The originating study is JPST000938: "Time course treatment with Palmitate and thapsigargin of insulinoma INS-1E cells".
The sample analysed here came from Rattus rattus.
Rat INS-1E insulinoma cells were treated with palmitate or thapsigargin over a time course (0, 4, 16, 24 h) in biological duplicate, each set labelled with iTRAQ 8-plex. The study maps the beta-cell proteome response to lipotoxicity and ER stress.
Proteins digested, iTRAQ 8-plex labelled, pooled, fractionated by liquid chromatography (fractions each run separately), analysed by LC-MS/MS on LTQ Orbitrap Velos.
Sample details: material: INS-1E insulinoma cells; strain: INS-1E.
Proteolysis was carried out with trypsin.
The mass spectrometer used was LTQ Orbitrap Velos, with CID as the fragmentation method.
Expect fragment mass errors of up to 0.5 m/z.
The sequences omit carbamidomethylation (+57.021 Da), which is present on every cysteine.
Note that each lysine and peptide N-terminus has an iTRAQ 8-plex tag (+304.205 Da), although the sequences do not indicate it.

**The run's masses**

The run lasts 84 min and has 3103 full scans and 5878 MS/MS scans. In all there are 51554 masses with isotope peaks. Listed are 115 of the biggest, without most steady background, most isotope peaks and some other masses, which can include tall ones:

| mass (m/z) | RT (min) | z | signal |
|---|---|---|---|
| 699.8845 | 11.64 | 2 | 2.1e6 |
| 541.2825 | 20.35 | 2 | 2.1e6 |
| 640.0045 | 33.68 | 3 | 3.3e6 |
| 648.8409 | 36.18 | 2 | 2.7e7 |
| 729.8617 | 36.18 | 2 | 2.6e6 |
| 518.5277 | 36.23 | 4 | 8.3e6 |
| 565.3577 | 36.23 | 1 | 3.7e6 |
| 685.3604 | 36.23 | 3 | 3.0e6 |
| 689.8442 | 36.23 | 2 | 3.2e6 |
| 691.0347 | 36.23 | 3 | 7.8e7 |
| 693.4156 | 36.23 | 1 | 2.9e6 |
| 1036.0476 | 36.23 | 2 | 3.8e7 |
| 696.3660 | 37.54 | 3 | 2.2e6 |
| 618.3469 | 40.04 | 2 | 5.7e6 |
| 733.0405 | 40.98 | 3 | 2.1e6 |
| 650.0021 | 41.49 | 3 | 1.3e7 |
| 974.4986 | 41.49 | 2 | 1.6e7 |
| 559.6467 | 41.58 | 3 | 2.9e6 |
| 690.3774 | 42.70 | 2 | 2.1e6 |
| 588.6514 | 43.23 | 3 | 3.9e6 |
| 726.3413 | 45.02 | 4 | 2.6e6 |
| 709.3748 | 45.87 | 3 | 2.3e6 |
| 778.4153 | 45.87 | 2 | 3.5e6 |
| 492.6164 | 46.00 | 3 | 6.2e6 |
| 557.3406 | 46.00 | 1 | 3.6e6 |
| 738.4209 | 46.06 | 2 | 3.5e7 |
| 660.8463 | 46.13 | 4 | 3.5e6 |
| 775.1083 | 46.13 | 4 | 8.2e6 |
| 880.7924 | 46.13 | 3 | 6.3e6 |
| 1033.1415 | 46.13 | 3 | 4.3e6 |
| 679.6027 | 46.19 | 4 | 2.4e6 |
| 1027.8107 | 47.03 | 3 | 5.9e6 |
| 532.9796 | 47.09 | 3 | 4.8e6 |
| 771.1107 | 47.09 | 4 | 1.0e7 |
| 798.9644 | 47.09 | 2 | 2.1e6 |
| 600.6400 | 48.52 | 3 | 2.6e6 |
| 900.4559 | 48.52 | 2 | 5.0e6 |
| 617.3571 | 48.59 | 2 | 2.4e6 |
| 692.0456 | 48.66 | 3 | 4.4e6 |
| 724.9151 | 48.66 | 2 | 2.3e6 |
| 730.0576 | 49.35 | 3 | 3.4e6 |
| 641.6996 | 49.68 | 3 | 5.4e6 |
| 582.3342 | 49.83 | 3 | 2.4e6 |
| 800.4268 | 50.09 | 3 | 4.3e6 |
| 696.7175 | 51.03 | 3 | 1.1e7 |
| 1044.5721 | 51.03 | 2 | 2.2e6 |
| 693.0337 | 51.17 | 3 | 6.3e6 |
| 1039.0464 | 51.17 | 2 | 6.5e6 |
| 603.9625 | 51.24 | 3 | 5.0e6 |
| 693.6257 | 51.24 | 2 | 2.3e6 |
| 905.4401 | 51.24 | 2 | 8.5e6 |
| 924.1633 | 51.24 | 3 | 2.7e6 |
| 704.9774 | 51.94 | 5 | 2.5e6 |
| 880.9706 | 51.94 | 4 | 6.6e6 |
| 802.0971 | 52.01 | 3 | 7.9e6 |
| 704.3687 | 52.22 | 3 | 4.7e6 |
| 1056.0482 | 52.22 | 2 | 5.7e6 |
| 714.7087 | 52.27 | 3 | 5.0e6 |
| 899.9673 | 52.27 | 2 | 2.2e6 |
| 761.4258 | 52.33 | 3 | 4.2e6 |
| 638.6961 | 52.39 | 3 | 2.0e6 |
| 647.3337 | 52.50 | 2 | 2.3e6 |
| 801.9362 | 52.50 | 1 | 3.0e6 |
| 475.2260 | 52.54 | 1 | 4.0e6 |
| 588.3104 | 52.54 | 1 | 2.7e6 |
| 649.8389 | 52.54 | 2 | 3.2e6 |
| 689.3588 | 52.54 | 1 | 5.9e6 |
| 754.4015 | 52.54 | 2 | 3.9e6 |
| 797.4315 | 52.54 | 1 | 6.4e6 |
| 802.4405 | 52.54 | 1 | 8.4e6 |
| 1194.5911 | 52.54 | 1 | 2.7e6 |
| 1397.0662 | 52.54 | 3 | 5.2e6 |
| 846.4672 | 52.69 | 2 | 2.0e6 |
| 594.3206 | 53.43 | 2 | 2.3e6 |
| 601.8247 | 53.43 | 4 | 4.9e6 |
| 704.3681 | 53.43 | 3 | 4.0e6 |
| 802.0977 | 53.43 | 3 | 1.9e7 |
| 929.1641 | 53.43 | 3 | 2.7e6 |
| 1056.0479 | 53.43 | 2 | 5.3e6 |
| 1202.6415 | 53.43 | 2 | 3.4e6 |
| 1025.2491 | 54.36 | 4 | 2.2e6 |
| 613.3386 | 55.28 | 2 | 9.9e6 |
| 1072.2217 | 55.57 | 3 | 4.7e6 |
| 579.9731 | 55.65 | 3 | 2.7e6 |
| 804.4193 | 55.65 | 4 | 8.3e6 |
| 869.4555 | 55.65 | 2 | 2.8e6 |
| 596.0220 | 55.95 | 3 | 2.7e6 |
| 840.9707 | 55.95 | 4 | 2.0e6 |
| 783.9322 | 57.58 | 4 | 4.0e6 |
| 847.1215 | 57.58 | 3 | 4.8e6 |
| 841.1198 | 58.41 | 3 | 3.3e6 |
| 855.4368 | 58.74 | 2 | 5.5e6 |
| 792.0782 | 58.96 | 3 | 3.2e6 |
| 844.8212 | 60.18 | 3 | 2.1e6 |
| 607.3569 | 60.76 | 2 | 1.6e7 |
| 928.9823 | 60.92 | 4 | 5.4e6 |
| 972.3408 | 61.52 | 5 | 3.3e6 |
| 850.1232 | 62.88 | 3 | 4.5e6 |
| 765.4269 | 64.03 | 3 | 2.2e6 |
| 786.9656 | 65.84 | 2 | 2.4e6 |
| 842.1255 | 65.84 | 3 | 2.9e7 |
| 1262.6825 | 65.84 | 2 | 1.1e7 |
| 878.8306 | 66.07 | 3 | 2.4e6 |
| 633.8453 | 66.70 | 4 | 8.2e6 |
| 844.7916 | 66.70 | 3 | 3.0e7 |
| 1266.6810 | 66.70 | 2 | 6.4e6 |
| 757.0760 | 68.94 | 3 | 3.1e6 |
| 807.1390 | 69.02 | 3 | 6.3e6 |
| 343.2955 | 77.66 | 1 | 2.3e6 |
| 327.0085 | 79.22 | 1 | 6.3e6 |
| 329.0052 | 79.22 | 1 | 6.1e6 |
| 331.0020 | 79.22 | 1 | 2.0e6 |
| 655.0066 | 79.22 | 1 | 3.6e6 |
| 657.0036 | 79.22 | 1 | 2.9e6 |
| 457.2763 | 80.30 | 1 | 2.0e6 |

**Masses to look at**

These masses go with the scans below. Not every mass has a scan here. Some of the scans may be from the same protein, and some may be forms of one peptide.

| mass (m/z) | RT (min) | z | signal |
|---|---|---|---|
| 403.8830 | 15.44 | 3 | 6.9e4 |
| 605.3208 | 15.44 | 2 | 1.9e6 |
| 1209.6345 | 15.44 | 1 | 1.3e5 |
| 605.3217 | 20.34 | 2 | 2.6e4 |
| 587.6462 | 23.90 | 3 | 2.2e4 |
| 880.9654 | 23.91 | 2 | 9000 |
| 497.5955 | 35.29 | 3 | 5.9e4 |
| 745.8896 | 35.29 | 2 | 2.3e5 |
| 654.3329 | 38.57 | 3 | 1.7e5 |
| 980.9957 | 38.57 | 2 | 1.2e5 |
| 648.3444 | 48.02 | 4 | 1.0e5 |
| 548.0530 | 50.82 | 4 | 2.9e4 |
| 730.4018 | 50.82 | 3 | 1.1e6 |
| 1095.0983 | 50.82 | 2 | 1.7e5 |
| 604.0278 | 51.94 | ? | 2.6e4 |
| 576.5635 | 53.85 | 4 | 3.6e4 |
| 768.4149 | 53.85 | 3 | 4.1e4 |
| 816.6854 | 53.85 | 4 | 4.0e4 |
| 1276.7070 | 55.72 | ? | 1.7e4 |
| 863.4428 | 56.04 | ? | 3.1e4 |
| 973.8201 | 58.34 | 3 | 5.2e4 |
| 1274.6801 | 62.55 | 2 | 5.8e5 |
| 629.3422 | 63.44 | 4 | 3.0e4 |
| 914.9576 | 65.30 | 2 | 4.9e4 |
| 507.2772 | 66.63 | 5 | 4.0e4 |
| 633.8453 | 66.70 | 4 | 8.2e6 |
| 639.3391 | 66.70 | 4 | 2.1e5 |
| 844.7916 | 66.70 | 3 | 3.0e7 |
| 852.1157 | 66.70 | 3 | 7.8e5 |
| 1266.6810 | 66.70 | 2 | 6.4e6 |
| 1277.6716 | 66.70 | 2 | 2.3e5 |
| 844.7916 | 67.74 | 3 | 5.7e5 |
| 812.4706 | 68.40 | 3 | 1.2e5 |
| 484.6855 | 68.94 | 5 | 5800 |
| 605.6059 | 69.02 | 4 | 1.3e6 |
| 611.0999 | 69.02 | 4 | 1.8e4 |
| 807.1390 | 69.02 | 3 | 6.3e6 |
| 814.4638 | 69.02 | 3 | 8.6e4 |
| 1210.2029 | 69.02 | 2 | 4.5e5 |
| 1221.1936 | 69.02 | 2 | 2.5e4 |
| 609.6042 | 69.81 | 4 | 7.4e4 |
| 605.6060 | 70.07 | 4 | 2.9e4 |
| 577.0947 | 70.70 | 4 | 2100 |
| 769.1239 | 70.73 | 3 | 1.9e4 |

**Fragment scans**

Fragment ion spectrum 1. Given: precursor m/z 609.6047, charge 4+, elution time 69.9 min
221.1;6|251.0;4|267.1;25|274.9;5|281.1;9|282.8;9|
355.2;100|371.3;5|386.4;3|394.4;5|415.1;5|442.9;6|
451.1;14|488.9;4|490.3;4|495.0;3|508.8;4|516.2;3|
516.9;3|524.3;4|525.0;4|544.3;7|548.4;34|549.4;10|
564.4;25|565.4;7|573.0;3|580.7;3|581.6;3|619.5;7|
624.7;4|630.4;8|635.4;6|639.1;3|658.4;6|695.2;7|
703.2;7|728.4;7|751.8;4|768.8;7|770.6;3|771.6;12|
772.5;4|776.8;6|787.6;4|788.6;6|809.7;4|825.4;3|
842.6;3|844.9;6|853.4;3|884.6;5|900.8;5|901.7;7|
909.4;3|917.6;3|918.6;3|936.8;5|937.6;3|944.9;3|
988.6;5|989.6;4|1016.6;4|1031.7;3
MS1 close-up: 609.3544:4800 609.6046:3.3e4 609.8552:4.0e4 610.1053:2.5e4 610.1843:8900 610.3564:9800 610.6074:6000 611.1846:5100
Rank 1: NAPAIIFIDELDAIAP(ox)K
Chance of being right: 0.70
Also possible: anything else - 0.30
From: Transitional endoplasmic reticulum ATPase (Vcp, P46462, Rattus norvegicus), if the peptide is right
Fragment assignments: 564.4 y2 +P(ox)K | 282.8 y2^2+ | 635.4 y3 +A | 490.3 b2 +NA | 658.4 b4 +PA | 771.6 b5 +I | 884.6 b6 +I | 1031.7 b7 +F | 917.6 y6-NH3 | 630.4 b9^2+ or a4 | 565.4 y2 M+1 | 772.5 b5 M+1

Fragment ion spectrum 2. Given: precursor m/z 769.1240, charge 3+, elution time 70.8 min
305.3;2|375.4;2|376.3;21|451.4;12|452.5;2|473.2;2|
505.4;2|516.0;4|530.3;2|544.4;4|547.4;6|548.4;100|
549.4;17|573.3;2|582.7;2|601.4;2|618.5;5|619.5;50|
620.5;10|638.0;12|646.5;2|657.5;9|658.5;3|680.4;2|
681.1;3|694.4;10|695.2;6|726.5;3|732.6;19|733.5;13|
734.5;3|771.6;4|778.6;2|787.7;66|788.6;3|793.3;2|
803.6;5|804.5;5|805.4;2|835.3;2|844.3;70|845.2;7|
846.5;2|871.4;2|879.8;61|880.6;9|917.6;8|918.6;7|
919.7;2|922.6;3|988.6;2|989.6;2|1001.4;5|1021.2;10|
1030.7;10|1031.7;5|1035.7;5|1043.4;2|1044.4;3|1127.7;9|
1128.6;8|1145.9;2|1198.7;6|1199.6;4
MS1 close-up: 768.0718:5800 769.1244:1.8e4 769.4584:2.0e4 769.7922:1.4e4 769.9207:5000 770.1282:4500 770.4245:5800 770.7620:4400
Rank 1: APAIIFIDELDAIAPK
Chance of being right: 0.99
Also possible: none close
From: Transitional endoplasmic reticulum ATPase (Vcp, P46462, Rattus norvegicus)
Fragment assignments: 451.4 y1 +K | 548.4 y2 +P | 619.5 y3 +A | 732.6 y4 +I | 803.6 y5 +A | 376.3 b1 +A | 544.4 b3 +PA | 657.5 b4 +I | 917.6 b6 +IF | 1030.7 b7 +I | 638.0 b9^2+ +DE | 694.4 b10^2+ +L | 787.7 b12^2+ +DA | 844.3 b13^2+ +I | 879.8 b14^2+ +A | 601.4 y3-H2O | 1127.7 b8-H2O | 778.6 b12-H2O^2+ | 452.5 y1 M+1 | 549.4 y2 M+1 | 620.5 y3 M+1 | 658.5 b4 M+1 | 1128.6 b8-H2O M+1

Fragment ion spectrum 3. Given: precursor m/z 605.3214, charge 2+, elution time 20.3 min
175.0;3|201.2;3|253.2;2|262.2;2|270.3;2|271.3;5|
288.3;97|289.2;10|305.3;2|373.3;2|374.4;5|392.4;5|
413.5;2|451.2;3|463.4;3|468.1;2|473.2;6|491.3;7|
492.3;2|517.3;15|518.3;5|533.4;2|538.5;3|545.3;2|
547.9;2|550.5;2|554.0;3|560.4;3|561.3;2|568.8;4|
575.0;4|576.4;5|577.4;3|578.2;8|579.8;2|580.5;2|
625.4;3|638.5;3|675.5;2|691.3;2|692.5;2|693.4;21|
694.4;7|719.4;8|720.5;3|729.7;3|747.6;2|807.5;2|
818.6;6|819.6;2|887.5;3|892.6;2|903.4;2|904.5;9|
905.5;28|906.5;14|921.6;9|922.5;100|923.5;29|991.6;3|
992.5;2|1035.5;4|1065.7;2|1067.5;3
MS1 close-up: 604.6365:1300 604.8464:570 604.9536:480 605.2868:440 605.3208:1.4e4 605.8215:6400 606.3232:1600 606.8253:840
Rank 1: SVSDNDIR
Chance of being right: 0.99
Also possible: none close
From: Transitional endoplasmic reticulum ATPase (Vcp, P46462, Rattus norvegicus)
Fragment assignments: 175.0 y1 +R | 288.3 y2 +I | 517.3 y4 +ND | 719.4 y6 +SD | 818.6 y7 +V | 392.4 b1 +S | 491.3 b2 +V | 578.2 b3 +S | 693.4 b4 +D | 807.5 b5 +N | 922.5 b6 +D | 1035.5 b7 +I | 270.3 y2-H2O | 271.3 y2-NH3 | 560.4 b3-H2O | 675.5 b4-H2O | 904.5 b6-H2O | 905.5 b6-NH3 | 463.4 a2 | 550.5 a3 | 492.3 b2 M+1 | 518.3 y4 M+1 | 694.4 b4 M+1 | 720.5 y6 M+1 | 819.6 y7 M+1 | 906.5 b6-NH3 M+1 | 923.5 b6 M+1

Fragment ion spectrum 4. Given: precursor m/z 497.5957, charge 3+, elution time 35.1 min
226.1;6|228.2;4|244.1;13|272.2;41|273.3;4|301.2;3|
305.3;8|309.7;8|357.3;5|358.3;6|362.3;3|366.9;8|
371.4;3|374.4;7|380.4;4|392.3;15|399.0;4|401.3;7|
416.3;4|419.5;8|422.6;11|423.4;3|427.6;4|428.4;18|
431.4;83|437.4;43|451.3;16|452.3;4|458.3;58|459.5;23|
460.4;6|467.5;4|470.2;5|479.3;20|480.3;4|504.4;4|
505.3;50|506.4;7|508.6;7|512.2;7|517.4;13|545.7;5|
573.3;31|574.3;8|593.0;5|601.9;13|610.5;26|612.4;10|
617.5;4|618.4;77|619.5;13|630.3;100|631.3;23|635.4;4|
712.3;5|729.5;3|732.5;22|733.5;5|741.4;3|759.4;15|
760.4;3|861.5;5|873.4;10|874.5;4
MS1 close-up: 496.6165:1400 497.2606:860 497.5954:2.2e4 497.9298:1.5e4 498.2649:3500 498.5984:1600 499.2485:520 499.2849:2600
Rank 1: SLLNEGDGEPR
Chance of being right: 0.99
Also possible: none close
From: Damage-control phosphatase ARMT1 (Armt1, Q6AYT5, Rattus norvegicus)
Fragment assignments: 272.2 y2 +PR | 401.3 y3 +E | 458.3 y4 +G | 573.3 y5 +D | 630.3 y6 +G | 759.4 y7 +E | 380.4 y7^2+ | 873.4 y8 +N | 437.4 y8^2+ | 392.3 b1 +S | 505.3 b2 +L | 618.4 b3 +L | 309.7 b3^2+ | 732.5 b4 +N | 861.5 b5 +E | 431.4 b5^2+ | 517.4 b7^2+ +GD | 610.5 b9^2+ +GE | 612.4 y6-H2O | 741.4 y7-H2O | 428.4 y8-H2O^2+ | 506.4 b2 M+1 | 574.3 y5 M+1 | 619.5 b3 M+1 | 631.3 y6 M+1 | 733.5 b4 M+1 | 760.4 y7 M+1 | 874.5 y8 M+1

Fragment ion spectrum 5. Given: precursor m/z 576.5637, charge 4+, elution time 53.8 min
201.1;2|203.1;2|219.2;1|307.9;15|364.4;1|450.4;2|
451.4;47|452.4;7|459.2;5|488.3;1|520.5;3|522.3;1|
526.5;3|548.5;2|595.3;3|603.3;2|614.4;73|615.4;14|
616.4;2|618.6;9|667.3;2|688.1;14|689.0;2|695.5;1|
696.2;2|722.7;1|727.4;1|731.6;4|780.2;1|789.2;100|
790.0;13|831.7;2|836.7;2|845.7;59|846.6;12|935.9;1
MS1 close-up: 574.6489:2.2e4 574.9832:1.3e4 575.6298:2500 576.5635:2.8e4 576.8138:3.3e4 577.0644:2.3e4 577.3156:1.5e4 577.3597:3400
Rank 1: DLISHDELFSDIYK
Chance of being right: 0.90
Also possible: none close
From: Translationally-controlled tumor protein (Tpt1, P63029, Rattus norvegicus)
Fragment assignments: 451.4 y1 +K | 614.4 y2 +Y | 307.9 y2^2+ | 595.3 y7^2+ | 688.1 b9^2+ | 731.6 b10^2+ +S | 789.2 b11^2+ +D | 845.7 b12^2+ +I | 618.6 a3 or b13^3+ | 452.4 y1 M+1 | 615.4 y2 M+1

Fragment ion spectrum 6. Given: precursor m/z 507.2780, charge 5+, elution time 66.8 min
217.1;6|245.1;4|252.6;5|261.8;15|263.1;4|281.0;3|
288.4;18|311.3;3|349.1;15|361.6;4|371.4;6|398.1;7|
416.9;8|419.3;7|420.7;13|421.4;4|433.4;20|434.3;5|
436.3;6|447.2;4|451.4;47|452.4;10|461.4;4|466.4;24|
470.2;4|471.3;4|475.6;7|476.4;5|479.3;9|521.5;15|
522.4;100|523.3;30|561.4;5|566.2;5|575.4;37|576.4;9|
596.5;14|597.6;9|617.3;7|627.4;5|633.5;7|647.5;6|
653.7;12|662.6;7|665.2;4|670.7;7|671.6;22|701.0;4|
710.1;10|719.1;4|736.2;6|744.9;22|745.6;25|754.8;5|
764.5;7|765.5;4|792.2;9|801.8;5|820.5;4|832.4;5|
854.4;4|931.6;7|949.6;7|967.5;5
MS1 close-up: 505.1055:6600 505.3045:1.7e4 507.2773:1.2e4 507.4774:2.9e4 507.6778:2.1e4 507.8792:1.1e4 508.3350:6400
Rank 1: QAAPCVLFFDELDSIAK
Chance of being right: 0.99
Also possible: none close
From: Transitional endoplasmic reticulum ATPase (Vcp, P46462, Rattus norvegicus)
Fragment assignments: 451.4 y1 +K | 522.4 y2 +A | 261.8 y2^2+ | 671.6 y9^2+ | 744.9 y10^2+ +F | 433.4 b1 +Q | 575.4 b3 +AA | 288.4 b3^2+ | 832.4 b5 +PC | 931.6 b6 +V | 466.4 b6^2+ | 596.5 b8^2+ +LF | 792.2 b11^2+ +FDE | 452.4 y1 M+1 | 523.3 y2 M+1 | 576.4 b3 M+1

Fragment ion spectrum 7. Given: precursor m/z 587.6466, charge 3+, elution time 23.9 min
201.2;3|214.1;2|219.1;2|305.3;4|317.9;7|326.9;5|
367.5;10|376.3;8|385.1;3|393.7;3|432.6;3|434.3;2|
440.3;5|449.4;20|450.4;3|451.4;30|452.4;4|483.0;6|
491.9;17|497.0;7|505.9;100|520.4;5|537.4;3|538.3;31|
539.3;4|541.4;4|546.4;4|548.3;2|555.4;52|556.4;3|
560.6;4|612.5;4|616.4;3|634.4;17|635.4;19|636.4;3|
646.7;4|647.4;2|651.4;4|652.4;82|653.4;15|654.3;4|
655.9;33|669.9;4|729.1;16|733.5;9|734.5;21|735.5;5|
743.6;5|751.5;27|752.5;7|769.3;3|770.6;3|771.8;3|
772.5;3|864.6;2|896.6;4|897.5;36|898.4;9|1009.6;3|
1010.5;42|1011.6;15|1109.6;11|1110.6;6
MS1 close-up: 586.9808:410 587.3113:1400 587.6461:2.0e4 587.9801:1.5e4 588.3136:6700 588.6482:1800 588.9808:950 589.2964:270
Rank 1: SDM(ox)DQIVNSK
Chance of being right: 0.99
Also possible: none close
From: Protein Niban 1 (Niban1, Q9ESN0, Rattus norvegicus)
Fragment assignments: 451.4 y1 +K | 538.3 y2 +S | 652.4 y3 +N | 751.5 y4 +V | 864.6 y5 +I | 769.3 b4 | 897.5 b5 +Q | 449.4 b5^2+ | 1010.5 b6 +I | 505.9 b6^2+ | 1109.6 b7 +V | 555.4 b7^2+ | 612.5 b8^2+ +N | 655.9 b9^2+ +S | 520.4 y2-H2O | 634.4 y3-H2O | 635.4 y3-NH3 | 733.5 y4-H2O | 734.5 y4-NH3 | 452.4 y1 M+1 | 539.3 y2 M+1 | 653.4 y3 M+1 | 735.5 y4-NH3 M+1 | 752.5 y4 M+1 | 898.4 b5 M+1 | 1011.6 b6 M+1 | 1110.6 b7 M+1

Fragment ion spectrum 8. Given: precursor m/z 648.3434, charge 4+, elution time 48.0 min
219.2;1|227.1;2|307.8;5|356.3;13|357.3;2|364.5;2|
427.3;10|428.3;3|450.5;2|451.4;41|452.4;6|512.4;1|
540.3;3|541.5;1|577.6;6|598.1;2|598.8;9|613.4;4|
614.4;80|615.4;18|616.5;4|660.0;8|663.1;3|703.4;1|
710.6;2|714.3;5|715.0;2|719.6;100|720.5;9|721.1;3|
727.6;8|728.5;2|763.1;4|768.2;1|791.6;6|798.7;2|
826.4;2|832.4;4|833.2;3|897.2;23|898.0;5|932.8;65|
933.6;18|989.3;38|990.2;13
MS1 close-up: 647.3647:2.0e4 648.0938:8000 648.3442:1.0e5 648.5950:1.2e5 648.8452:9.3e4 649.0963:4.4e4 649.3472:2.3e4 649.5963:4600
Rank 1: DYQDVRNEIPEEALYK
Chance of being right: 0.99
Also possible: none close
From: Plasma membrane calcium-transporting ATPase 1 (Atp2b1, P11505, Rattus norvegicus)
Fragment assignments: 451.4 y1 +K | 614.4 y2 +Y | 307.8 y2^2+ | 727.6 y3 +L | 577.6 y7^2+ | 356.3 b3^2+ +DYQ | 826.4 b4 +D | 598.8 b7^2+ +VRN | 663.1 b8^2+ +E | 719.6 b9^2+ +I | 832.4 b11^2+ +PE | 897.2 b12^2+ +E | 932.8 b13^2+ +A | 989.3 b14^2+ +L | 452.4 y1 M+1 | 615.4 y2 M+1 | 728.5 y3 M+1

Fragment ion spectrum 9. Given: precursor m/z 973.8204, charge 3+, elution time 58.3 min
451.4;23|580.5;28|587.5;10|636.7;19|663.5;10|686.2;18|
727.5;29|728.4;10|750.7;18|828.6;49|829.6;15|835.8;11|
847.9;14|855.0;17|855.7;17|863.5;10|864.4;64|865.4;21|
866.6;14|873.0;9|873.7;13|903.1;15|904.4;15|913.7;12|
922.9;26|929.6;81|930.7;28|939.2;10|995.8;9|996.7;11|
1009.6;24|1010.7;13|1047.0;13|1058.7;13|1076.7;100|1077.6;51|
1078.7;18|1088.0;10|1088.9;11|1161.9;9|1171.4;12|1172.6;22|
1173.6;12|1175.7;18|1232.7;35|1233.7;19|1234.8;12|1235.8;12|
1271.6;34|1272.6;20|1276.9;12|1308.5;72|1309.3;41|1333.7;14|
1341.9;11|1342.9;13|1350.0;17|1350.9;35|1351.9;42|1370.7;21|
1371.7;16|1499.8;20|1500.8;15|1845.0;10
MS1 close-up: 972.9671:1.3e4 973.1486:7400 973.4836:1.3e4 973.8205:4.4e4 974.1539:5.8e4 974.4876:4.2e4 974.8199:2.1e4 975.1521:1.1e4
Rank 1: RGDAGAEYVM(ox)ESTGVFTTM(ox)EK
Chance of being right: 0.90
Also possible: none close
From: a variant or close relative of Glyceraldehyde-3-phosphate dehydrogenase (Gapdh, P04797, Rattus norvegicus)
Fragment assignments: 451.4 y1 +K | 580.5 y2 +E | 727.5 y3 +M(ox) | 828.6 y4 +T | 929.6 y5 +T | 1076.7 y6 +F | 1175.7 y7 +V | 1232.7 y8 +G | 1333.7 y9 +T | 1370.7 b10 | 686.2 b10^2+ | 1499.8 b11 +E | 750.7 b11^2+ | 873.0 b14^2+ +STG | 922.9 b15^2+ +V | 1047.0 b17^2+ +FT | 1058.7 y6-H2O | 913.7 b15-H2O^2+ | 1161.9 b19-H2O^2+ | 728.4 y3 M+1 | 829.6 y4 M+1 | 930.7 y5 M+1 | 1077.6 y6 M+1 | 1233.7 y8 M+1 | 1371.7 b10 M+1 | 1500.8 b11 M+1

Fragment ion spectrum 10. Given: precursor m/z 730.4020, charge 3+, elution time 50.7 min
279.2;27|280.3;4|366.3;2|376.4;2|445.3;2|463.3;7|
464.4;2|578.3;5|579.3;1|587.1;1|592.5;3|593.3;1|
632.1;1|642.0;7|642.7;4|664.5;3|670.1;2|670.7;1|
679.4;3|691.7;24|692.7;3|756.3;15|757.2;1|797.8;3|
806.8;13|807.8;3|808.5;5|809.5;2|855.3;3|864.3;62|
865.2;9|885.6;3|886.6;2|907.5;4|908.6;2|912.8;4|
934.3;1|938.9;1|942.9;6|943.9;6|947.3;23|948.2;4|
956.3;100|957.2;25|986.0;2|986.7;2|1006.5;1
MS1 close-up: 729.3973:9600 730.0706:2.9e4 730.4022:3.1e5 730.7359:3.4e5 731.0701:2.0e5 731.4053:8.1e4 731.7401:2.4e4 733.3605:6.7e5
Rank 1: AVEFKVVETDPSPY
Chance of being right: 0.99
Also possible: none close
From: Transitional endoplasmic reticulum ATPase (Vcp, P46462, Rattus norvegicus)
Fragment assignments: 279.2 y2 +PY | 463.3 y4 +PS | 578.3 y5 +D | 679.4 y6 +T | 808.5 y7 +E | 907.5 y8 +V | 1006.5 y9 +V | 376.4 b1 +A | 592.5 b5^2+ | 642.0 b6^2+ +V | 691.7 b7^2+ +V | 756.3 b8^2+ +E | 806.8 b9^2+ +T | 864.3 b10^2+ +D | 912.8 b11^2+ +P | 956.3 b12^2+ +S | 947.3 b12-H2O^2+ | 464.4 y4 M+1 | 579.3 y5 M+1 | 809.5 y7 M+1 | 908.6 y8 M+1

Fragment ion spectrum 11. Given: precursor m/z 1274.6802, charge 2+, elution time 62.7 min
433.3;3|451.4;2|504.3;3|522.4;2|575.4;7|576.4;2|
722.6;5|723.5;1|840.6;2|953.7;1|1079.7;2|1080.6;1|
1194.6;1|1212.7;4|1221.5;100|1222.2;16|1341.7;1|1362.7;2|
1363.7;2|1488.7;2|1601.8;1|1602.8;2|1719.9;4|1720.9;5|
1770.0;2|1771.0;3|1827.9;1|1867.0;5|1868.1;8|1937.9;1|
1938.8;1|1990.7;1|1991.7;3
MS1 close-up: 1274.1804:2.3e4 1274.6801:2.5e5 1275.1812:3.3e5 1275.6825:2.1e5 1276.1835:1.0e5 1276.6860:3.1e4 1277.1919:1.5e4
Rank 1: QAAP(ox)CVLFFDELDSIAK
Chance of being right: 0.40
Also possible: anything else - 0.60
From: Transitional endoplasmic reticulum ATPase (Vcp, P46462, Rattus norvegicus), if the peptide is right
Fragment assignments: 451.4 y1 +K | 522.4 y2 +A | 722.6 y4 +SI | 1079.7 y7 +ELD | 504.3 b2 +QA | 575.4 b3 +A | 576.4 b3 M+1 | 723.5 y4 M+1 | 1080.6 y7 M+1

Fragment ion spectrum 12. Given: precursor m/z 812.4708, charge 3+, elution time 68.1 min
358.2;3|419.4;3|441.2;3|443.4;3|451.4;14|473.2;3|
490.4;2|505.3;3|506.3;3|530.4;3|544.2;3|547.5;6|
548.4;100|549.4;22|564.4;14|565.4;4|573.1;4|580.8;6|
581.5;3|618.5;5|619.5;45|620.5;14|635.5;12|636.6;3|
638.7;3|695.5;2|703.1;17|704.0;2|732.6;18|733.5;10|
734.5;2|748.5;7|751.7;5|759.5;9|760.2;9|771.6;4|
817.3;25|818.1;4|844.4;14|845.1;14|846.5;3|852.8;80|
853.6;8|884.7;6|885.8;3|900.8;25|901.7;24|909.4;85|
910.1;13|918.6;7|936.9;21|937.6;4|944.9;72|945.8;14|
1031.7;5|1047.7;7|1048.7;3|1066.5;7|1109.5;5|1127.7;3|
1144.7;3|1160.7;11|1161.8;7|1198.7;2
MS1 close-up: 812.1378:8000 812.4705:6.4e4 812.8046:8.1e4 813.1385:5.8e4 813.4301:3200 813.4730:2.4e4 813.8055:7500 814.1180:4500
Rank 1: no confident match

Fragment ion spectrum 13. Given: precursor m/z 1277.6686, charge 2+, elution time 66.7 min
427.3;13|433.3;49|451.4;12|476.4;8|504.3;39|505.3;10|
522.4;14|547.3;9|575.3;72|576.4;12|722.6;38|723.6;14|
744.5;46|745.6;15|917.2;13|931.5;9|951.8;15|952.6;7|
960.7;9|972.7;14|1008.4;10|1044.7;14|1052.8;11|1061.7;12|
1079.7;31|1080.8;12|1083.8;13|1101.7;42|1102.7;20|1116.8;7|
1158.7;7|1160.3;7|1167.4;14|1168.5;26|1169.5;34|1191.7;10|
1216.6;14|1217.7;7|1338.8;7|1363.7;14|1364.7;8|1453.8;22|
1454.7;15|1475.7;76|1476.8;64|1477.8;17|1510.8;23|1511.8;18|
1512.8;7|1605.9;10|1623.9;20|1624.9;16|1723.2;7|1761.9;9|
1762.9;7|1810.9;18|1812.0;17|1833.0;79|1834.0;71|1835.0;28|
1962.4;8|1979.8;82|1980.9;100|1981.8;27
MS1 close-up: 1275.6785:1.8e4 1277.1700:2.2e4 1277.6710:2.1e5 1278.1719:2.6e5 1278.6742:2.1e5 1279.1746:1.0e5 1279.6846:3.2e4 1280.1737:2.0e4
Compared with scan 6, this peptide measures about 21.97 Da heavier. The peaks in common include scan 6's b1, b3, b6, y1 and y2.
Rank 1: QAAPCVLFFDELDSIAK, carrying a sodium ion in place of a proton (+21.982 Da) at an undetermined site
Chance of being right: 0.90
Also possible: none close
From: Transitional endoplasmic reticulum ATPase (Vcp, P46462, Rattus norvegicus)
Fragment assignments: 451.4 y1 +K | 522.4 y2 +A | 722.6 y4 +SI | 1079.7 y7 +ELD | 1216.6 y8 +D(na) | 1363.7 y9 +F | 1510.8 y10 +F | 1623.9 y11 +L | 1979.8 y14 +PCV | 1061.7 y16^2+ +AA | 433.3 b1 +Q | 504.3 b2 +A | 575.3 b3 +A | 931.5 b6 +PCV | 1044.7 b7 +L | 1191.7 b8 +F | 1338.8 b9 +F | 1475.7 b10 +D(na) | 1833.0 b13 +ELD | 1605.9 y11-H2O | 476.4 a2 | 547.3 a3 | 576.4 b3 M+1 | 723.6 y4 M+1 | 1080.8 y7 M+1 | 1217.7 y8 M+1 | 1364.7 y9 M+1 | 1476.8 b10 M+1 | 1511.8 y10 M+1 | 1624.9 y11 M+1 | 1834.0 b13 M+1 | 1980.9 y14 M+1

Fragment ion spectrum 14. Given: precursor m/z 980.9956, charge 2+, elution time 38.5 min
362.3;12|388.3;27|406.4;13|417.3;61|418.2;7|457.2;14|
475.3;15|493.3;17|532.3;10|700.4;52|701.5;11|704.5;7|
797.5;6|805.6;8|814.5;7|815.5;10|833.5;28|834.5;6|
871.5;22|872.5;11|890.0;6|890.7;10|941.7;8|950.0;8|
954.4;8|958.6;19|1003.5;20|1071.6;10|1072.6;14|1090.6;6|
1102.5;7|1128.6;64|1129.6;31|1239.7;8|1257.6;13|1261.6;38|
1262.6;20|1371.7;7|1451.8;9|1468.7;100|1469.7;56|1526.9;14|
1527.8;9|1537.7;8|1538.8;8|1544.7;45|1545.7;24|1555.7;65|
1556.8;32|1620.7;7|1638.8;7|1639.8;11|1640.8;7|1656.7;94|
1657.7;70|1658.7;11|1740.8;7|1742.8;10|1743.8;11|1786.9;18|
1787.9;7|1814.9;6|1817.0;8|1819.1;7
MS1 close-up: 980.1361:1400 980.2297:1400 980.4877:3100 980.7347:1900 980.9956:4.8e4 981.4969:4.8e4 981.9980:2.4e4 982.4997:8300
Rank 1: TSPNEGLSGNPADLER
Chance of being right: 0.99
Also possible: none close
From: Plasma membrane calcium-transporting ATPase 1 (Atp2b1, P11505, Rattus norvegicus)
Fragment assignments: 417.3 y3 +LER | 532.3 y4 +D | 700.4 y6 +PA | 814.5 y7 +N | 871.5 y8 +G | 958.6 y9 +S | 1071.6 y10 +L | 1128.6 y11 +G | 1257.6 y12 +E | 1371.7 y13 +N | 1468.7 y14 +P | 1555.7 y15 +S | 406.4 b1 +T | 493.3 b2 +S | 704.5 b4 +PN | 833.5 b5 +E | 1003.5 b7 +GL | 1090.6 b8 +S | 1261.6 b10 +GN | 1544.7 b13 +PAD | 1786.9 b15 +LE | 797.5 y7-NH3 | 1239.7 y12-H2O | 1451.8 y14-NH3 | 1537.7 y15-H2O | 1538.8 y15-NH3 | 475.3 b2-H2O | 815.5 b5-H2O | 1072.6 b8-H2O | 1526.9 b13-H2O | 1639.8 b14-H2O | 418.2 y3 M+1 | 701.5 y6 M+1 | 834.5 b5 M+1 | 1129.6 y11 M+1 | 1262.6 b10 M+1 | 1469.7 y14 M+1 | 1527.8 b13-H2O M+1 | 1545.7 b13 M+1 | 1556.8 y15 M+1 | 1787.9 b15 M+1

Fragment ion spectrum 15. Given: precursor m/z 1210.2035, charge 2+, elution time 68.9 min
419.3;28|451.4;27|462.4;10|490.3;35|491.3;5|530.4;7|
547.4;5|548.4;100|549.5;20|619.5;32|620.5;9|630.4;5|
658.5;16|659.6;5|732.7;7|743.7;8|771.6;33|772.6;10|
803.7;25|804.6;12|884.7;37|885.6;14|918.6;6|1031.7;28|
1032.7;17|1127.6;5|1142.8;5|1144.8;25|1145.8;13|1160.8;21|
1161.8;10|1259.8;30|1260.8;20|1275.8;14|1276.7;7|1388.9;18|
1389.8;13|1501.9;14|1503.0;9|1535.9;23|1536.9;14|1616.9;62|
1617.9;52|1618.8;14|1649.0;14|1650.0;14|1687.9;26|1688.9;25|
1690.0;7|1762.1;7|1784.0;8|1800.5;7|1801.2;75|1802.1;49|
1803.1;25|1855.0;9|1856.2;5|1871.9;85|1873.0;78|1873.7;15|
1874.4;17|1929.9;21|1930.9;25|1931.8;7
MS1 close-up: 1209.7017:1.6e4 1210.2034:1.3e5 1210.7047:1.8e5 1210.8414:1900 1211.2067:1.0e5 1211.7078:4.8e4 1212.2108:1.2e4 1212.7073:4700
Compared with scan 2, the neutral mass is about 114.04 Da heavier. The peaks in common include that scan's y1, y2, y3, y4 and y5. Shifted by that mass: that scan's b1 to 490.3 (b2 here), b3 to 658.5 (b4 here), b4 to 771.6 (b5 here), b7 to 1144.8 (b8 here).
Rank 1: NAPAIIFIDELDAIAPK
Chance of being right: 0.99
Also possible: none close
From: Transitional endoplasmic reticulum ATPase (Vcp, P46462, Rattus norvegicus)
Fragment assignments: 451.4 y1 +K | 548.4 y2 +P | 619.5 y3 +A | 732.7 y4 +I | 803.7 y5 +A | 918.6 y6 +D | 1160.8 y8 +EL | 1275.8 y9 +D | 1535.9 y11 +FI | 1649.0 y12 +I | 1762.1 y13 +I | 419.3 b1 +N | 490.3 b2 +A | 658.5 b4 +PA | 771.6 b5 +I | 884.7 b6 +I | 1144.8 b8 +FI | 1259.8 b9 +D | 1501.9 b11 +EL | 1616.9 b12 +D | 1687.9 b13 +A | 1801.2 b14 +I | 1871.9 b15 +A | 530.4 y2-H2O | 1142.8 y8-H2O | 1127.6 b8-NH3 | 1784.0 b14-NH3 | 1855.0 b15-NH3 | 462.4 a2 | 630.4 a4 | 743.7 a5 | 1031.7 b7 or y7 | 1388.9 y10 or b10 | 491.3 b2 M+1 | 549.5 y2 M+1 | 620.5 y3 M+1 | 659.6 b4 M+1 | 772.6 b5 M+1 | 804.6 y5 M+1 | 885.6 b6 M+1 | 1145.8 b8 M+1 | 1161.8 y8 M+1 | 1260.8 b9 M+1 | 1276.7 y9 M+1 | 1503.0 b11 M+1 | 1536.9 y11 M+1 | 1617.9 b12 M+1 | 1650.0 y12 M+1 | 1688.9 b13 M+1 | 1802.1 b14 M+1 | 1856.2 b15-NH3 M+1 | 1873.0 b15 M+1

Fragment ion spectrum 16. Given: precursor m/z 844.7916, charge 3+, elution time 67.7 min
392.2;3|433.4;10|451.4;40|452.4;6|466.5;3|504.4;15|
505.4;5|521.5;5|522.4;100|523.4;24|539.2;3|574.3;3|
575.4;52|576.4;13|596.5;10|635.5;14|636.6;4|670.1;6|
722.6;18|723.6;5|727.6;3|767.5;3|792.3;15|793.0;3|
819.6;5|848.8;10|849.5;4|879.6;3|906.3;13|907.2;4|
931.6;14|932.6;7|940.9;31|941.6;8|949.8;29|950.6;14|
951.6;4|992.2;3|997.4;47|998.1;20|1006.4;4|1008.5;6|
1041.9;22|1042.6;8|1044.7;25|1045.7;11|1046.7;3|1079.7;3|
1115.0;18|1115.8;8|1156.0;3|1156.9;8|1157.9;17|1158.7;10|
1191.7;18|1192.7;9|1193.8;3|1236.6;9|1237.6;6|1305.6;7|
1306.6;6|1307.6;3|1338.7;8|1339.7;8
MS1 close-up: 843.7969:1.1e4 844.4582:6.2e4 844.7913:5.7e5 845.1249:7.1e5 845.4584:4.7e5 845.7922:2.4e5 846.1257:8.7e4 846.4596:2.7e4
Same neutral mass as scan 6, in a different charge state. Shared peaks include scan 6's b1, b3, b8^2+, b11^2+, y1 and y2.
Rank 1: QAAPCVLFFDELDSIAK
Chance of being right: 0.99
Also possible: none close
From: Transitional endoplasmic reticulum ATPase (Vcp, P46462, Rattus norvegicus)
Fragment assignments: 451.4 y1 +K | 522.4 y2 +A | 635.5 y3 +I | 722.6 y4 +S | 950.6 y6 +LD | 1079.7 y7 +E | 433.4 b1 +Q | 504.4 b2 +A | 575.4 b3 +A | 1044.7 b7 | 1191.7 b8 +F | 596.5 b8^2+ | 1338.7 b9 +F | 670.1 b9^2+ | 727.6 b10^2+ +D | 792.3 b11^2+ +E | 848.8 b12^2+ +L | 906.3 b13^2+ +D | 949.8 b14^2+ +S | 819.6 y5-H2O | 940.9 b14-H2O^2+ | 997.4 b15-H2O^2+ | 1041.9 b16^2+ or y16-H2O^2+ | 452.4 y1 M+1 | 523.4 y2 M+1 | 576.4 b3 M+1 | 636.6 y3 M+1 | 723.6 y4 M+1 | 951.6 y6 M+1 | 1045.7 b7 M+1 | 1192.7 b8 M+1 | 1339.7 b9 M+1

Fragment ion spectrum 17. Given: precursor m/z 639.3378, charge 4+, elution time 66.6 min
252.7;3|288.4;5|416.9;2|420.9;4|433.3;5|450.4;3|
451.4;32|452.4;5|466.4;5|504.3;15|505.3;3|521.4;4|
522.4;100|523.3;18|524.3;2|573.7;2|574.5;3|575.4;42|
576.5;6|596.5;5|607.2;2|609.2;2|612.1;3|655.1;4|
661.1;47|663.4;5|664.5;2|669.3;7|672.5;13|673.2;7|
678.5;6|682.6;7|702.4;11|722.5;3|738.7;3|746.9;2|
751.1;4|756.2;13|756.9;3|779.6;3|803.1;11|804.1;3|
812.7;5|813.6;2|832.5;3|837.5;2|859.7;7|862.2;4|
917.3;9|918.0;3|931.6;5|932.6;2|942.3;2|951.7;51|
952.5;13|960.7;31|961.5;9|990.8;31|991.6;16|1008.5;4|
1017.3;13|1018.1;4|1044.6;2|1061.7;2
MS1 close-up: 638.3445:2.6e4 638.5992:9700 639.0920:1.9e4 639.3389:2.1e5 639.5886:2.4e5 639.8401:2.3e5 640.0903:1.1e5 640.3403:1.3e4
Same neutral mass as scan 13, at another charge and at about the same time. Shared peaks include that scan's b2, b3, b6, b7, y1, y2 and y4.
Rank 1: QAAPCVLFFDELDSIAK and a sodium ion in place of a proton (+21.982 Da), position not fixed by the fragments
Chance of being right: 0.90
Also possible: none close
From: Transitional endoplasmic reticulum ATPase (Vcp, P46462, Rattus norvegicus)
Fragment assignments: 451.4 y1 +K | 522.4 y2 +A | 722.5 y4 +SI | 837.5 y5 +D | 756.2 y10^2+ | 862.2 y12^2+ +VL | 990.8 y14^2+ +PC | 504.3 b2 +QA | 575.4 b3 +A | 672.5 b4 +P | 832.5 b5 +C | 931.6 b6 +V | 1044.6 b7 +L | 596.5 b8^2+ +F | 803.1 b11^2+ +FD(na)E | 917.3 b13^2+ +LD | 960.7 b14^2+ +S | 661.1 b9-H2O^2+ | 951.7 b14-H2O^2+ | 1017.3 b15^2+ or y15-H2O^2+ | 452.4 y1 M+1 | 523.3 y2 M+1 | 576.5 b3 M+1

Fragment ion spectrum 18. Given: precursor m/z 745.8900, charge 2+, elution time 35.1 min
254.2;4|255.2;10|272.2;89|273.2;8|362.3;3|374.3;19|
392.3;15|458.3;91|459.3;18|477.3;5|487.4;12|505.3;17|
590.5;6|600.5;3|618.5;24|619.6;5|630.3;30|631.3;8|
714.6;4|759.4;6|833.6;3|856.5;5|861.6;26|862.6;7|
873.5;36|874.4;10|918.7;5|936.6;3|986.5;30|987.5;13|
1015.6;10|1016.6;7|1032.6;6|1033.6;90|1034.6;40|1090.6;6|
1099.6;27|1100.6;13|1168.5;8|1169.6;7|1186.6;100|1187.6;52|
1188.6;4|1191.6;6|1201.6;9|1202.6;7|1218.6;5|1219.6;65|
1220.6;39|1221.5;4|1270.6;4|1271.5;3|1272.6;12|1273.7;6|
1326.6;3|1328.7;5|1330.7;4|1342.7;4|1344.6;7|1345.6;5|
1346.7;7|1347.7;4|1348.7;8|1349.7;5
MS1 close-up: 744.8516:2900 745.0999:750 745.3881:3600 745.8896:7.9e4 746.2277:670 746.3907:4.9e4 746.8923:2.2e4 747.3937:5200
Same neutral mass as scan 4, in a different charge state and at about the same time. The peaks in common include that scan's b2, b3, b5, y2, y4, y6, y7 and y8.
Rank 1: SLLNEGDGEPR
Chance of being right: 0.99
Also possible: none close
From: Damage-control phosphatase ARMT1 (Armt1, Q6AYT5, Rattus norvegicus)
Fragment assignments: 272.2 y2 +PR | 458.3 y4 +GE | 630.3 y6 +GD | 759.4 y7 +E | 873.5 y8 +N | 986.5 y9 +L | 1099.6 y10 +L | 392.3 b1 +S | 505.3 b2 +L | 618.5 b3 +L | 861.6 b5 +NE | 918.7 b6 +G | 1033.6 b7 +D | 1090.6 b8 +G | 1219.6 b9 +E | 254.2 y2-H2O | 255.2 y2-NH3 | 856.5 y8-NH3 | 487.4 b2-H2O | 600.5 b3-H2O | 714.6 b4-H2O | 1015.6 b7-H2O | 1201.6 b9-H2O | 477.3 a2 | 590.5 a3 | 833.6 a5 | 459.3 y4 M+1 | 619.6 b3 M+1 | 631.3 y6 M+1 | 862.6 b5 M+1 | 874.4 y8 M+1 | 987.5 y9 M+1 | 1034.6 b7 M+1 | 1100.6 y10 M+1 | 1220.6 b9 M+1

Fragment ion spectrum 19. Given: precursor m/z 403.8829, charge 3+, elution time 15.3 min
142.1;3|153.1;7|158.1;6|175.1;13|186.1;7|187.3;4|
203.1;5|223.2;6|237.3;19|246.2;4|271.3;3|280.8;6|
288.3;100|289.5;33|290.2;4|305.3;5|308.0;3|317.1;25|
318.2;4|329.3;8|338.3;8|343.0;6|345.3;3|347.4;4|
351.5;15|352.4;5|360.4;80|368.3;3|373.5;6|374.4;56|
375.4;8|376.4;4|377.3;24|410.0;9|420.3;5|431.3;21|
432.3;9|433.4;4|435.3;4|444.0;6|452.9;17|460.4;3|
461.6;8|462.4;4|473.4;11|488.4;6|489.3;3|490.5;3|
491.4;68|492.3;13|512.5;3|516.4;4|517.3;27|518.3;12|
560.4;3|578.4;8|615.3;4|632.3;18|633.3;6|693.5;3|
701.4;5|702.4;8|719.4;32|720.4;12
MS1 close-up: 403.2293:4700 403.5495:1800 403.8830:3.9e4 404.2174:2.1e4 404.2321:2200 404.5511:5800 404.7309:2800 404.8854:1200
Same neutral mass as scan 3, in a different charge state, but 5 min earlier. Recurring here: scan 3's b2, b3, b4, y1, y2, y4 and y6.
Rank 1: SVSDNDIR
Chance of being right: 0.99
Also possible: none close
From: Transitional endoplasmic reticulum ATPase (Vcp, P46462, Rattus norvegicus)
Fragment assignments: 175.1 y1 +R | 288.3 y2 +I | 517.3 y4 +ND | 632.3 y5 +D | 317.1 y5^2+ | 719.4 y6 +S | 360.4 y6^2+ | 410.0 y7^2+ +V | 491.4 b2 +SV | 578.4 b3 +S | 693.5 b4 +D | 158.1 y1-NH3 | 702.4 y6-NH3 | 473.4 b2-H2O | 560.4 b3-H2O | 452.9 b6-H2O^2+ | 492.3 b2 M+1 | 633.3 y5 M+1 | 720.4 y6 M+1

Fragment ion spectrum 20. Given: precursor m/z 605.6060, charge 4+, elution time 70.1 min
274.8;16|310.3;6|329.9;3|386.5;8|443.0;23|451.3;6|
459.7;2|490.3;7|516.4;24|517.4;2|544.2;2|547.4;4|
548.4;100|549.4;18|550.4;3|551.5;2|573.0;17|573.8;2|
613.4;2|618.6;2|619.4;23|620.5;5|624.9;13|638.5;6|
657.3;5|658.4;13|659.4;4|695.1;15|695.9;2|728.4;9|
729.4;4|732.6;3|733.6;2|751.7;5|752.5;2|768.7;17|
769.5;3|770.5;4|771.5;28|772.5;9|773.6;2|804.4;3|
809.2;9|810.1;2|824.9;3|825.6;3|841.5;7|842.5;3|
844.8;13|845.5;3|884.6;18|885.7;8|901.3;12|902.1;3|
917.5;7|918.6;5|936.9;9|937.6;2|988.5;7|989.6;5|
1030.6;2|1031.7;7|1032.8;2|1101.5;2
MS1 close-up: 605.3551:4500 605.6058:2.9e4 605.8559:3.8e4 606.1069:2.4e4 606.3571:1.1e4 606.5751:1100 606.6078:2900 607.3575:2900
The same neutral mass as scan 15, in a different charge state. Recurring here: that scan's b2, b4, b5, b6, y1, y2, y3 and y4.
Rank 1: NAPAIIFIDELDAIAPK
Chance of being right: 0.99
Also possible: none close
From: Transitional endoplasmic reticulum ATPase (Vcp, P46462, Rattus norvegicus)
Fragment assignments: 451.3 y1 +K | 548.4 y2 +P | 274.8 y2^2+ | 619.4 y3 +A | 310.3 y3^2+ | 732.6 y4 +I | 638.5 y9^2+ | 768.7 y11^2+ +FI | 490.3 b2 +NA | 658.4 b4 +PA | 771.5 b5 +I | 884.6 b6 +I | 443.0 b6^2+ | 573.0 b8^2+ +FI | 751.7 b11^2+ +DEL | 809.2 b12^2+ +D | 844.8 b13^2+ +A | 901.3 b14^2+ +I | 936.9 b15^2+ +A | 516.4 y7^2+ or b7^2+ | 695.1 y10^2+ or b10^2+ | 549.4 y2 M+1 | 620.5 y3 M+1 | 659.4 b4 M+1 | 772.5 b5 M+1 | 885.7 b6 M+1

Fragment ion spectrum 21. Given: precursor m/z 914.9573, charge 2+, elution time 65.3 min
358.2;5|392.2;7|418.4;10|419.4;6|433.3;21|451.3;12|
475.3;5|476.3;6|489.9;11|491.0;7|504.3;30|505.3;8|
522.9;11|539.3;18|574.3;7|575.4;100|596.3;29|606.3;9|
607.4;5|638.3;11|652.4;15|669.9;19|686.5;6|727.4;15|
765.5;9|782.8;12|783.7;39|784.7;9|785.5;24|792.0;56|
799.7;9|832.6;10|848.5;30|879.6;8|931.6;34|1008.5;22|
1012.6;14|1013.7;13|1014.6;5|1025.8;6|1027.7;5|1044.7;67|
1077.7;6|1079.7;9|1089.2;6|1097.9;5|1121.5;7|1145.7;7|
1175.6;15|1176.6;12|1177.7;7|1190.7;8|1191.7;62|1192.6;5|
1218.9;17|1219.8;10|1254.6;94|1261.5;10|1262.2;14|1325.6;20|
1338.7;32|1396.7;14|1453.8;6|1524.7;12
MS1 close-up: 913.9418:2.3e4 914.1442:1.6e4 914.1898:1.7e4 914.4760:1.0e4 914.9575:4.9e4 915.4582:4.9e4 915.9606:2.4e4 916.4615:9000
Compared with scan 16, this peptide measures about 703.45 Da lighter. Shared peaks include scan 16's b1, b2, b3, b7, b8 and b9.
Rank 1: QAAPCVLFFDELD
Chance of being right: 0.99
Also possible: none close
From: Transitional endoplasmic reticulum ATPase (Vcp, P46462, Rattus norvegicus)
Fragment assignments: 638.3 y5 | 785.5 y6 +F | 1254.6 y10 | 1325.6 y11 +A | 1396.7 y12 +A | 433.3 b1 +Q | 504.3 b2 +A | 575.4 b3 +A | 832.6 b5 +PC | 931.6 b6 +V | 1044.7 b7 +L | 1191.7 b8 +F | 1338.7 b9 +F | 1453.8 b10 +D | 358.2 y3-H2O | 1027.7 b7-NH3 | 476.3 a2 | 505.3 b2 M+1 | 1192.6 b8 M+1

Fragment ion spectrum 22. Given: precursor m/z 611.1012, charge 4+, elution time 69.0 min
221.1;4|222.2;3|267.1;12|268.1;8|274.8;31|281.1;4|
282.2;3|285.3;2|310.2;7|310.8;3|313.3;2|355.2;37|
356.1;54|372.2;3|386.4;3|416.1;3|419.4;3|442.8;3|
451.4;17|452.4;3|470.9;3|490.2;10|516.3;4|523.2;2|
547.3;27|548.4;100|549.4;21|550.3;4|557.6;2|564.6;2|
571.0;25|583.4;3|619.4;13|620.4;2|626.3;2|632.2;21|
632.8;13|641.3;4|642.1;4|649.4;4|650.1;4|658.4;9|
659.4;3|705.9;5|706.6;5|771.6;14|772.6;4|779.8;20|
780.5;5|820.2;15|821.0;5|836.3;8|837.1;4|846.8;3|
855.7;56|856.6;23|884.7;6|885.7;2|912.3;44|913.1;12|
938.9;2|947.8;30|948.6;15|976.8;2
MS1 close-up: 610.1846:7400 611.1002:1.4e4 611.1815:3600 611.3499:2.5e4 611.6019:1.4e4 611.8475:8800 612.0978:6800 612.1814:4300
Compared with scan 20, this peptide measures about 21.98 Da heavier. Shared peaks include scan 20's b2, b4, b5, b6, y1, y2, y2^2+ and y3. Moved by the same mass, divided by the ion's charge: scan 20's b12^2+ to 820.2, b13^2+ to 855.7, b14^2+ to 912.3, b15^2+ to 947.8, y9^2+ to 649.4.
Rank 1: NAPAIIFIDELDAIAPK, carrying a sodium ion in place of a proton (+21.982 Da) at an undetermined site
Chance of being right: 0.90
Also possible: none close
From: Transitional endoplasmic reticulum ATPase (Vcp, P46462, Rattus norvegicus)
Fragment assignments: 451.4 y1 +K | 548.4 y2 +P | 274.8 y2^2+ | 619.4 y3 +A | 649.4 y9^2+ | 779.8 y11^2+ +FI | 836.3 y12^2+ +I | 419.4 b1 +N | 490.2 b2 +A | 658.4 b4 +PA | 771.6 b5 +I | 884.7 b6 +I | 820.2 b12^2+ | 855.7 b13^2+ +A | 912.3 b14^2+ +I | 947.8 b15^2+ +A | 452.4 y1 M+1 | 549.4 y2 M+1 | 620.4 y3 M+1 | 659.4 b4 M+1 | 772.6 b5 M+1 | 885.7 b6 M+1

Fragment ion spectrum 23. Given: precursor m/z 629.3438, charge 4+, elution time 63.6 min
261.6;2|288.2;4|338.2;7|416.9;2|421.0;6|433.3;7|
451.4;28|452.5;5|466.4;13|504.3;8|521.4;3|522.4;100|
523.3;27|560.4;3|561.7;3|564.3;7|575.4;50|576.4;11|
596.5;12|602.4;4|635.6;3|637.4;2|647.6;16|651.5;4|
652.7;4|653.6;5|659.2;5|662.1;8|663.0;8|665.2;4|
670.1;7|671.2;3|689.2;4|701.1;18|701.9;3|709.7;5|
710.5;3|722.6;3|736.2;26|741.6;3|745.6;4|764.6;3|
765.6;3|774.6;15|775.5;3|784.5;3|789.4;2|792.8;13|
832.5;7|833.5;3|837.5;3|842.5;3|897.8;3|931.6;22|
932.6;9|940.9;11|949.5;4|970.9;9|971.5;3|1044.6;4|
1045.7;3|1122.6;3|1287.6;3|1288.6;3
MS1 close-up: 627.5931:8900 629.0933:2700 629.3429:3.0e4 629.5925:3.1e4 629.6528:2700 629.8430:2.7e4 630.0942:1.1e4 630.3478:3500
Rank 1: unassigned

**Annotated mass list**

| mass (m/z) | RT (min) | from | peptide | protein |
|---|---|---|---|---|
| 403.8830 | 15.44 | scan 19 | SVSDNDIR | Vcp |
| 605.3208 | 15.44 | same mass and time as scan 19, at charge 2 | SVSDNDIR | Vcp |
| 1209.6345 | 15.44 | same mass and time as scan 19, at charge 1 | SVSDNDIR | Vcp |
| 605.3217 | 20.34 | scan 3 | SVSDNDIR | Vcp |
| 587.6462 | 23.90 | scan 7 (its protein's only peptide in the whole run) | SDM(ox)DQIVNSK | Niban1 (rests on one peptide) |
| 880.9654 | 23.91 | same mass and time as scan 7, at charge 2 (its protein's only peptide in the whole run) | SDM(ox)DQIVNSK | Niban1 (rests on one peptide) |
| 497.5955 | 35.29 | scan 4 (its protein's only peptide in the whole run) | SLLNEGDGEPR | Armt1 (rests on one peptide) |
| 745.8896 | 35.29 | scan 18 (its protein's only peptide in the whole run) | SLLNEGDGEPR | Armt1 (rests on one peptide) |
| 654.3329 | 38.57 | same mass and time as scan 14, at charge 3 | TSPNEGLSGNPADLER | Atp2b1 |
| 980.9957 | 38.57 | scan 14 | TSPNEGLSGNPADLER | Atp2b1 |
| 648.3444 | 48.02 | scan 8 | DYQDVRNEIPEEALYK | Atp2b1 |
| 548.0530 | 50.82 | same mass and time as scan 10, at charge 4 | AVEFKVVETDPSPY | Vcp |
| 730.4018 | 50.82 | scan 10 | AVEFKVVETDPSPY | Vcp |
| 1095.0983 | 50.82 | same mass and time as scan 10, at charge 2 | AVEFKVVETDPSPY | Vcp |
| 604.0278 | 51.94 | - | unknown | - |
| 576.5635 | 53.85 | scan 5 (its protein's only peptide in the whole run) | DLISHDELFSDIYK | Tpt1 (rests on one peptide) |
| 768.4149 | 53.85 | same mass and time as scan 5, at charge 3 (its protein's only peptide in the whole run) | DLISHDELFSDIYK | Tpt1 (rests on one peptide) |
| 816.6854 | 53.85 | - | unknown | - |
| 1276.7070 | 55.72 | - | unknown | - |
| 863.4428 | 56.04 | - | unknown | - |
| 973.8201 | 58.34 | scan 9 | RGDAGAEYVM(ox)ESTGVFTTM(ox)EK | a variant or close relative of Gapdh |
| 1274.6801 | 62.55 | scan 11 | QAAP(ox)CVLFFDELDSIAK (only a guess) | Vcp, if the peptide is right |
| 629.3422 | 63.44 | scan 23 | unknown | - |
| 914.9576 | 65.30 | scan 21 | QAAPCVLFFDELD | Vcp |
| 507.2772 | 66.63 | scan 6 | QAAPCVLFFDELDSIAK | Vcp |
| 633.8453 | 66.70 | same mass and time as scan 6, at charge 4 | QAAPCVLFFDELDSIAK | Vcp |
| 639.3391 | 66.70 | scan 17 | QAAPCVLFFDELDSIAK + a sodium ion in place of a proton (+21.982 Da) (site open) | Vcp |
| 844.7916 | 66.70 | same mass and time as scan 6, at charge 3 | QAAPCVLFFDELDSIAK | Vcp |
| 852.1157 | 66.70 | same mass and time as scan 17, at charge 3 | QAAPCVLFFDELDSIAK with a sodium ion in place of a proton (+21.982 Da) (unlocalised) | Vcp |
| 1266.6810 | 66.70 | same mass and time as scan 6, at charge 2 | QAAPCVLFFDELDSIAK | Vcp |
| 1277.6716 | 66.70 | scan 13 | QAAPCVLFFDELDSIAK plus a sodium ion in place of a proton (+21.982 Da), site not determined | Vcp |
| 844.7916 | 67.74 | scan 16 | QAAPCVLFFDELDSIAK | Vcp |
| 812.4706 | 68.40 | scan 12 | unknown | - |
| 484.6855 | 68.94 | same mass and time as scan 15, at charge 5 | NAPAIIFIDELDAIAPK | Vcp |
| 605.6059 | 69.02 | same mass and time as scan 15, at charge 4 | NAPAIIFIDELDAIAPK | Vcp |
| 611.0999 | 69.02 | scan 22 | NAPAIIFIDELDAIAPK and a sodium ion in place of a proton (+21.982 Da), position not fixed by the fragments | Vcp |
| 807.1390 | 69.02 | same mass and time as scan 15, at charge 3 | NAPAIIFIDELDAIAPK | Vcp |
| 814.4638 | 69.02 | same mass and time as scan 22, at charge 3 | NAPAIIFIDELDAIAPK, carrying a sodium ion in place of a proton (+21.982 Da) at an undetermined site | Vcp |
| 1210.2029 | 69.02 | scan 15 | NAPAIIFIDELDAIAPK | Vcp |
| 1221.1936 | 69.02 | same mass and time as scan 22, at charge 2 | NAPAIIFIDELDAIAPK with a sodium ion in place of a proton (+21.982 Da) (unlocalised) | Vcp |
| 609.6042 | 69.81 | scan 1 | NAPAIIFIDELDAIAP(ox)K (uncertain) | Vcp, if the peptide is right |
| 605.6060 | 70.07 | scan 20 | NAPAIIFIDELDAIAPK | Vcp |
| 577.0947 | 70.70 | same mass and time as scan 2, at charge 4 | APAIIFIDELDAIAPK | Vcp |
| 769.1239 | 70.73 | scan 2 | APAIIFIDELDAIAPK | Vcp |

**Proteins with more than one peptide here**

- Scans 2, 3, 6, 10, 13, 15, 16, 17, 19, 20, 21 and 22: 6 peptides of Transitional endoplasmic reticulum ATPase (Vcp, P46462, Rattus norvegicus). These scans cover residues 160-173, 296-312, 568-584 and 746-753 of its 806 residues. Scans 1 and 11 may belong here too.
- Scans 8 and 14: 2 peptides of Plasma membrane calcium-transporting ATPase 1 (Atp2b1, P11505, Rattus norvegicus). These scans cover residues 65-80 and 559-574 of its 1220 residues.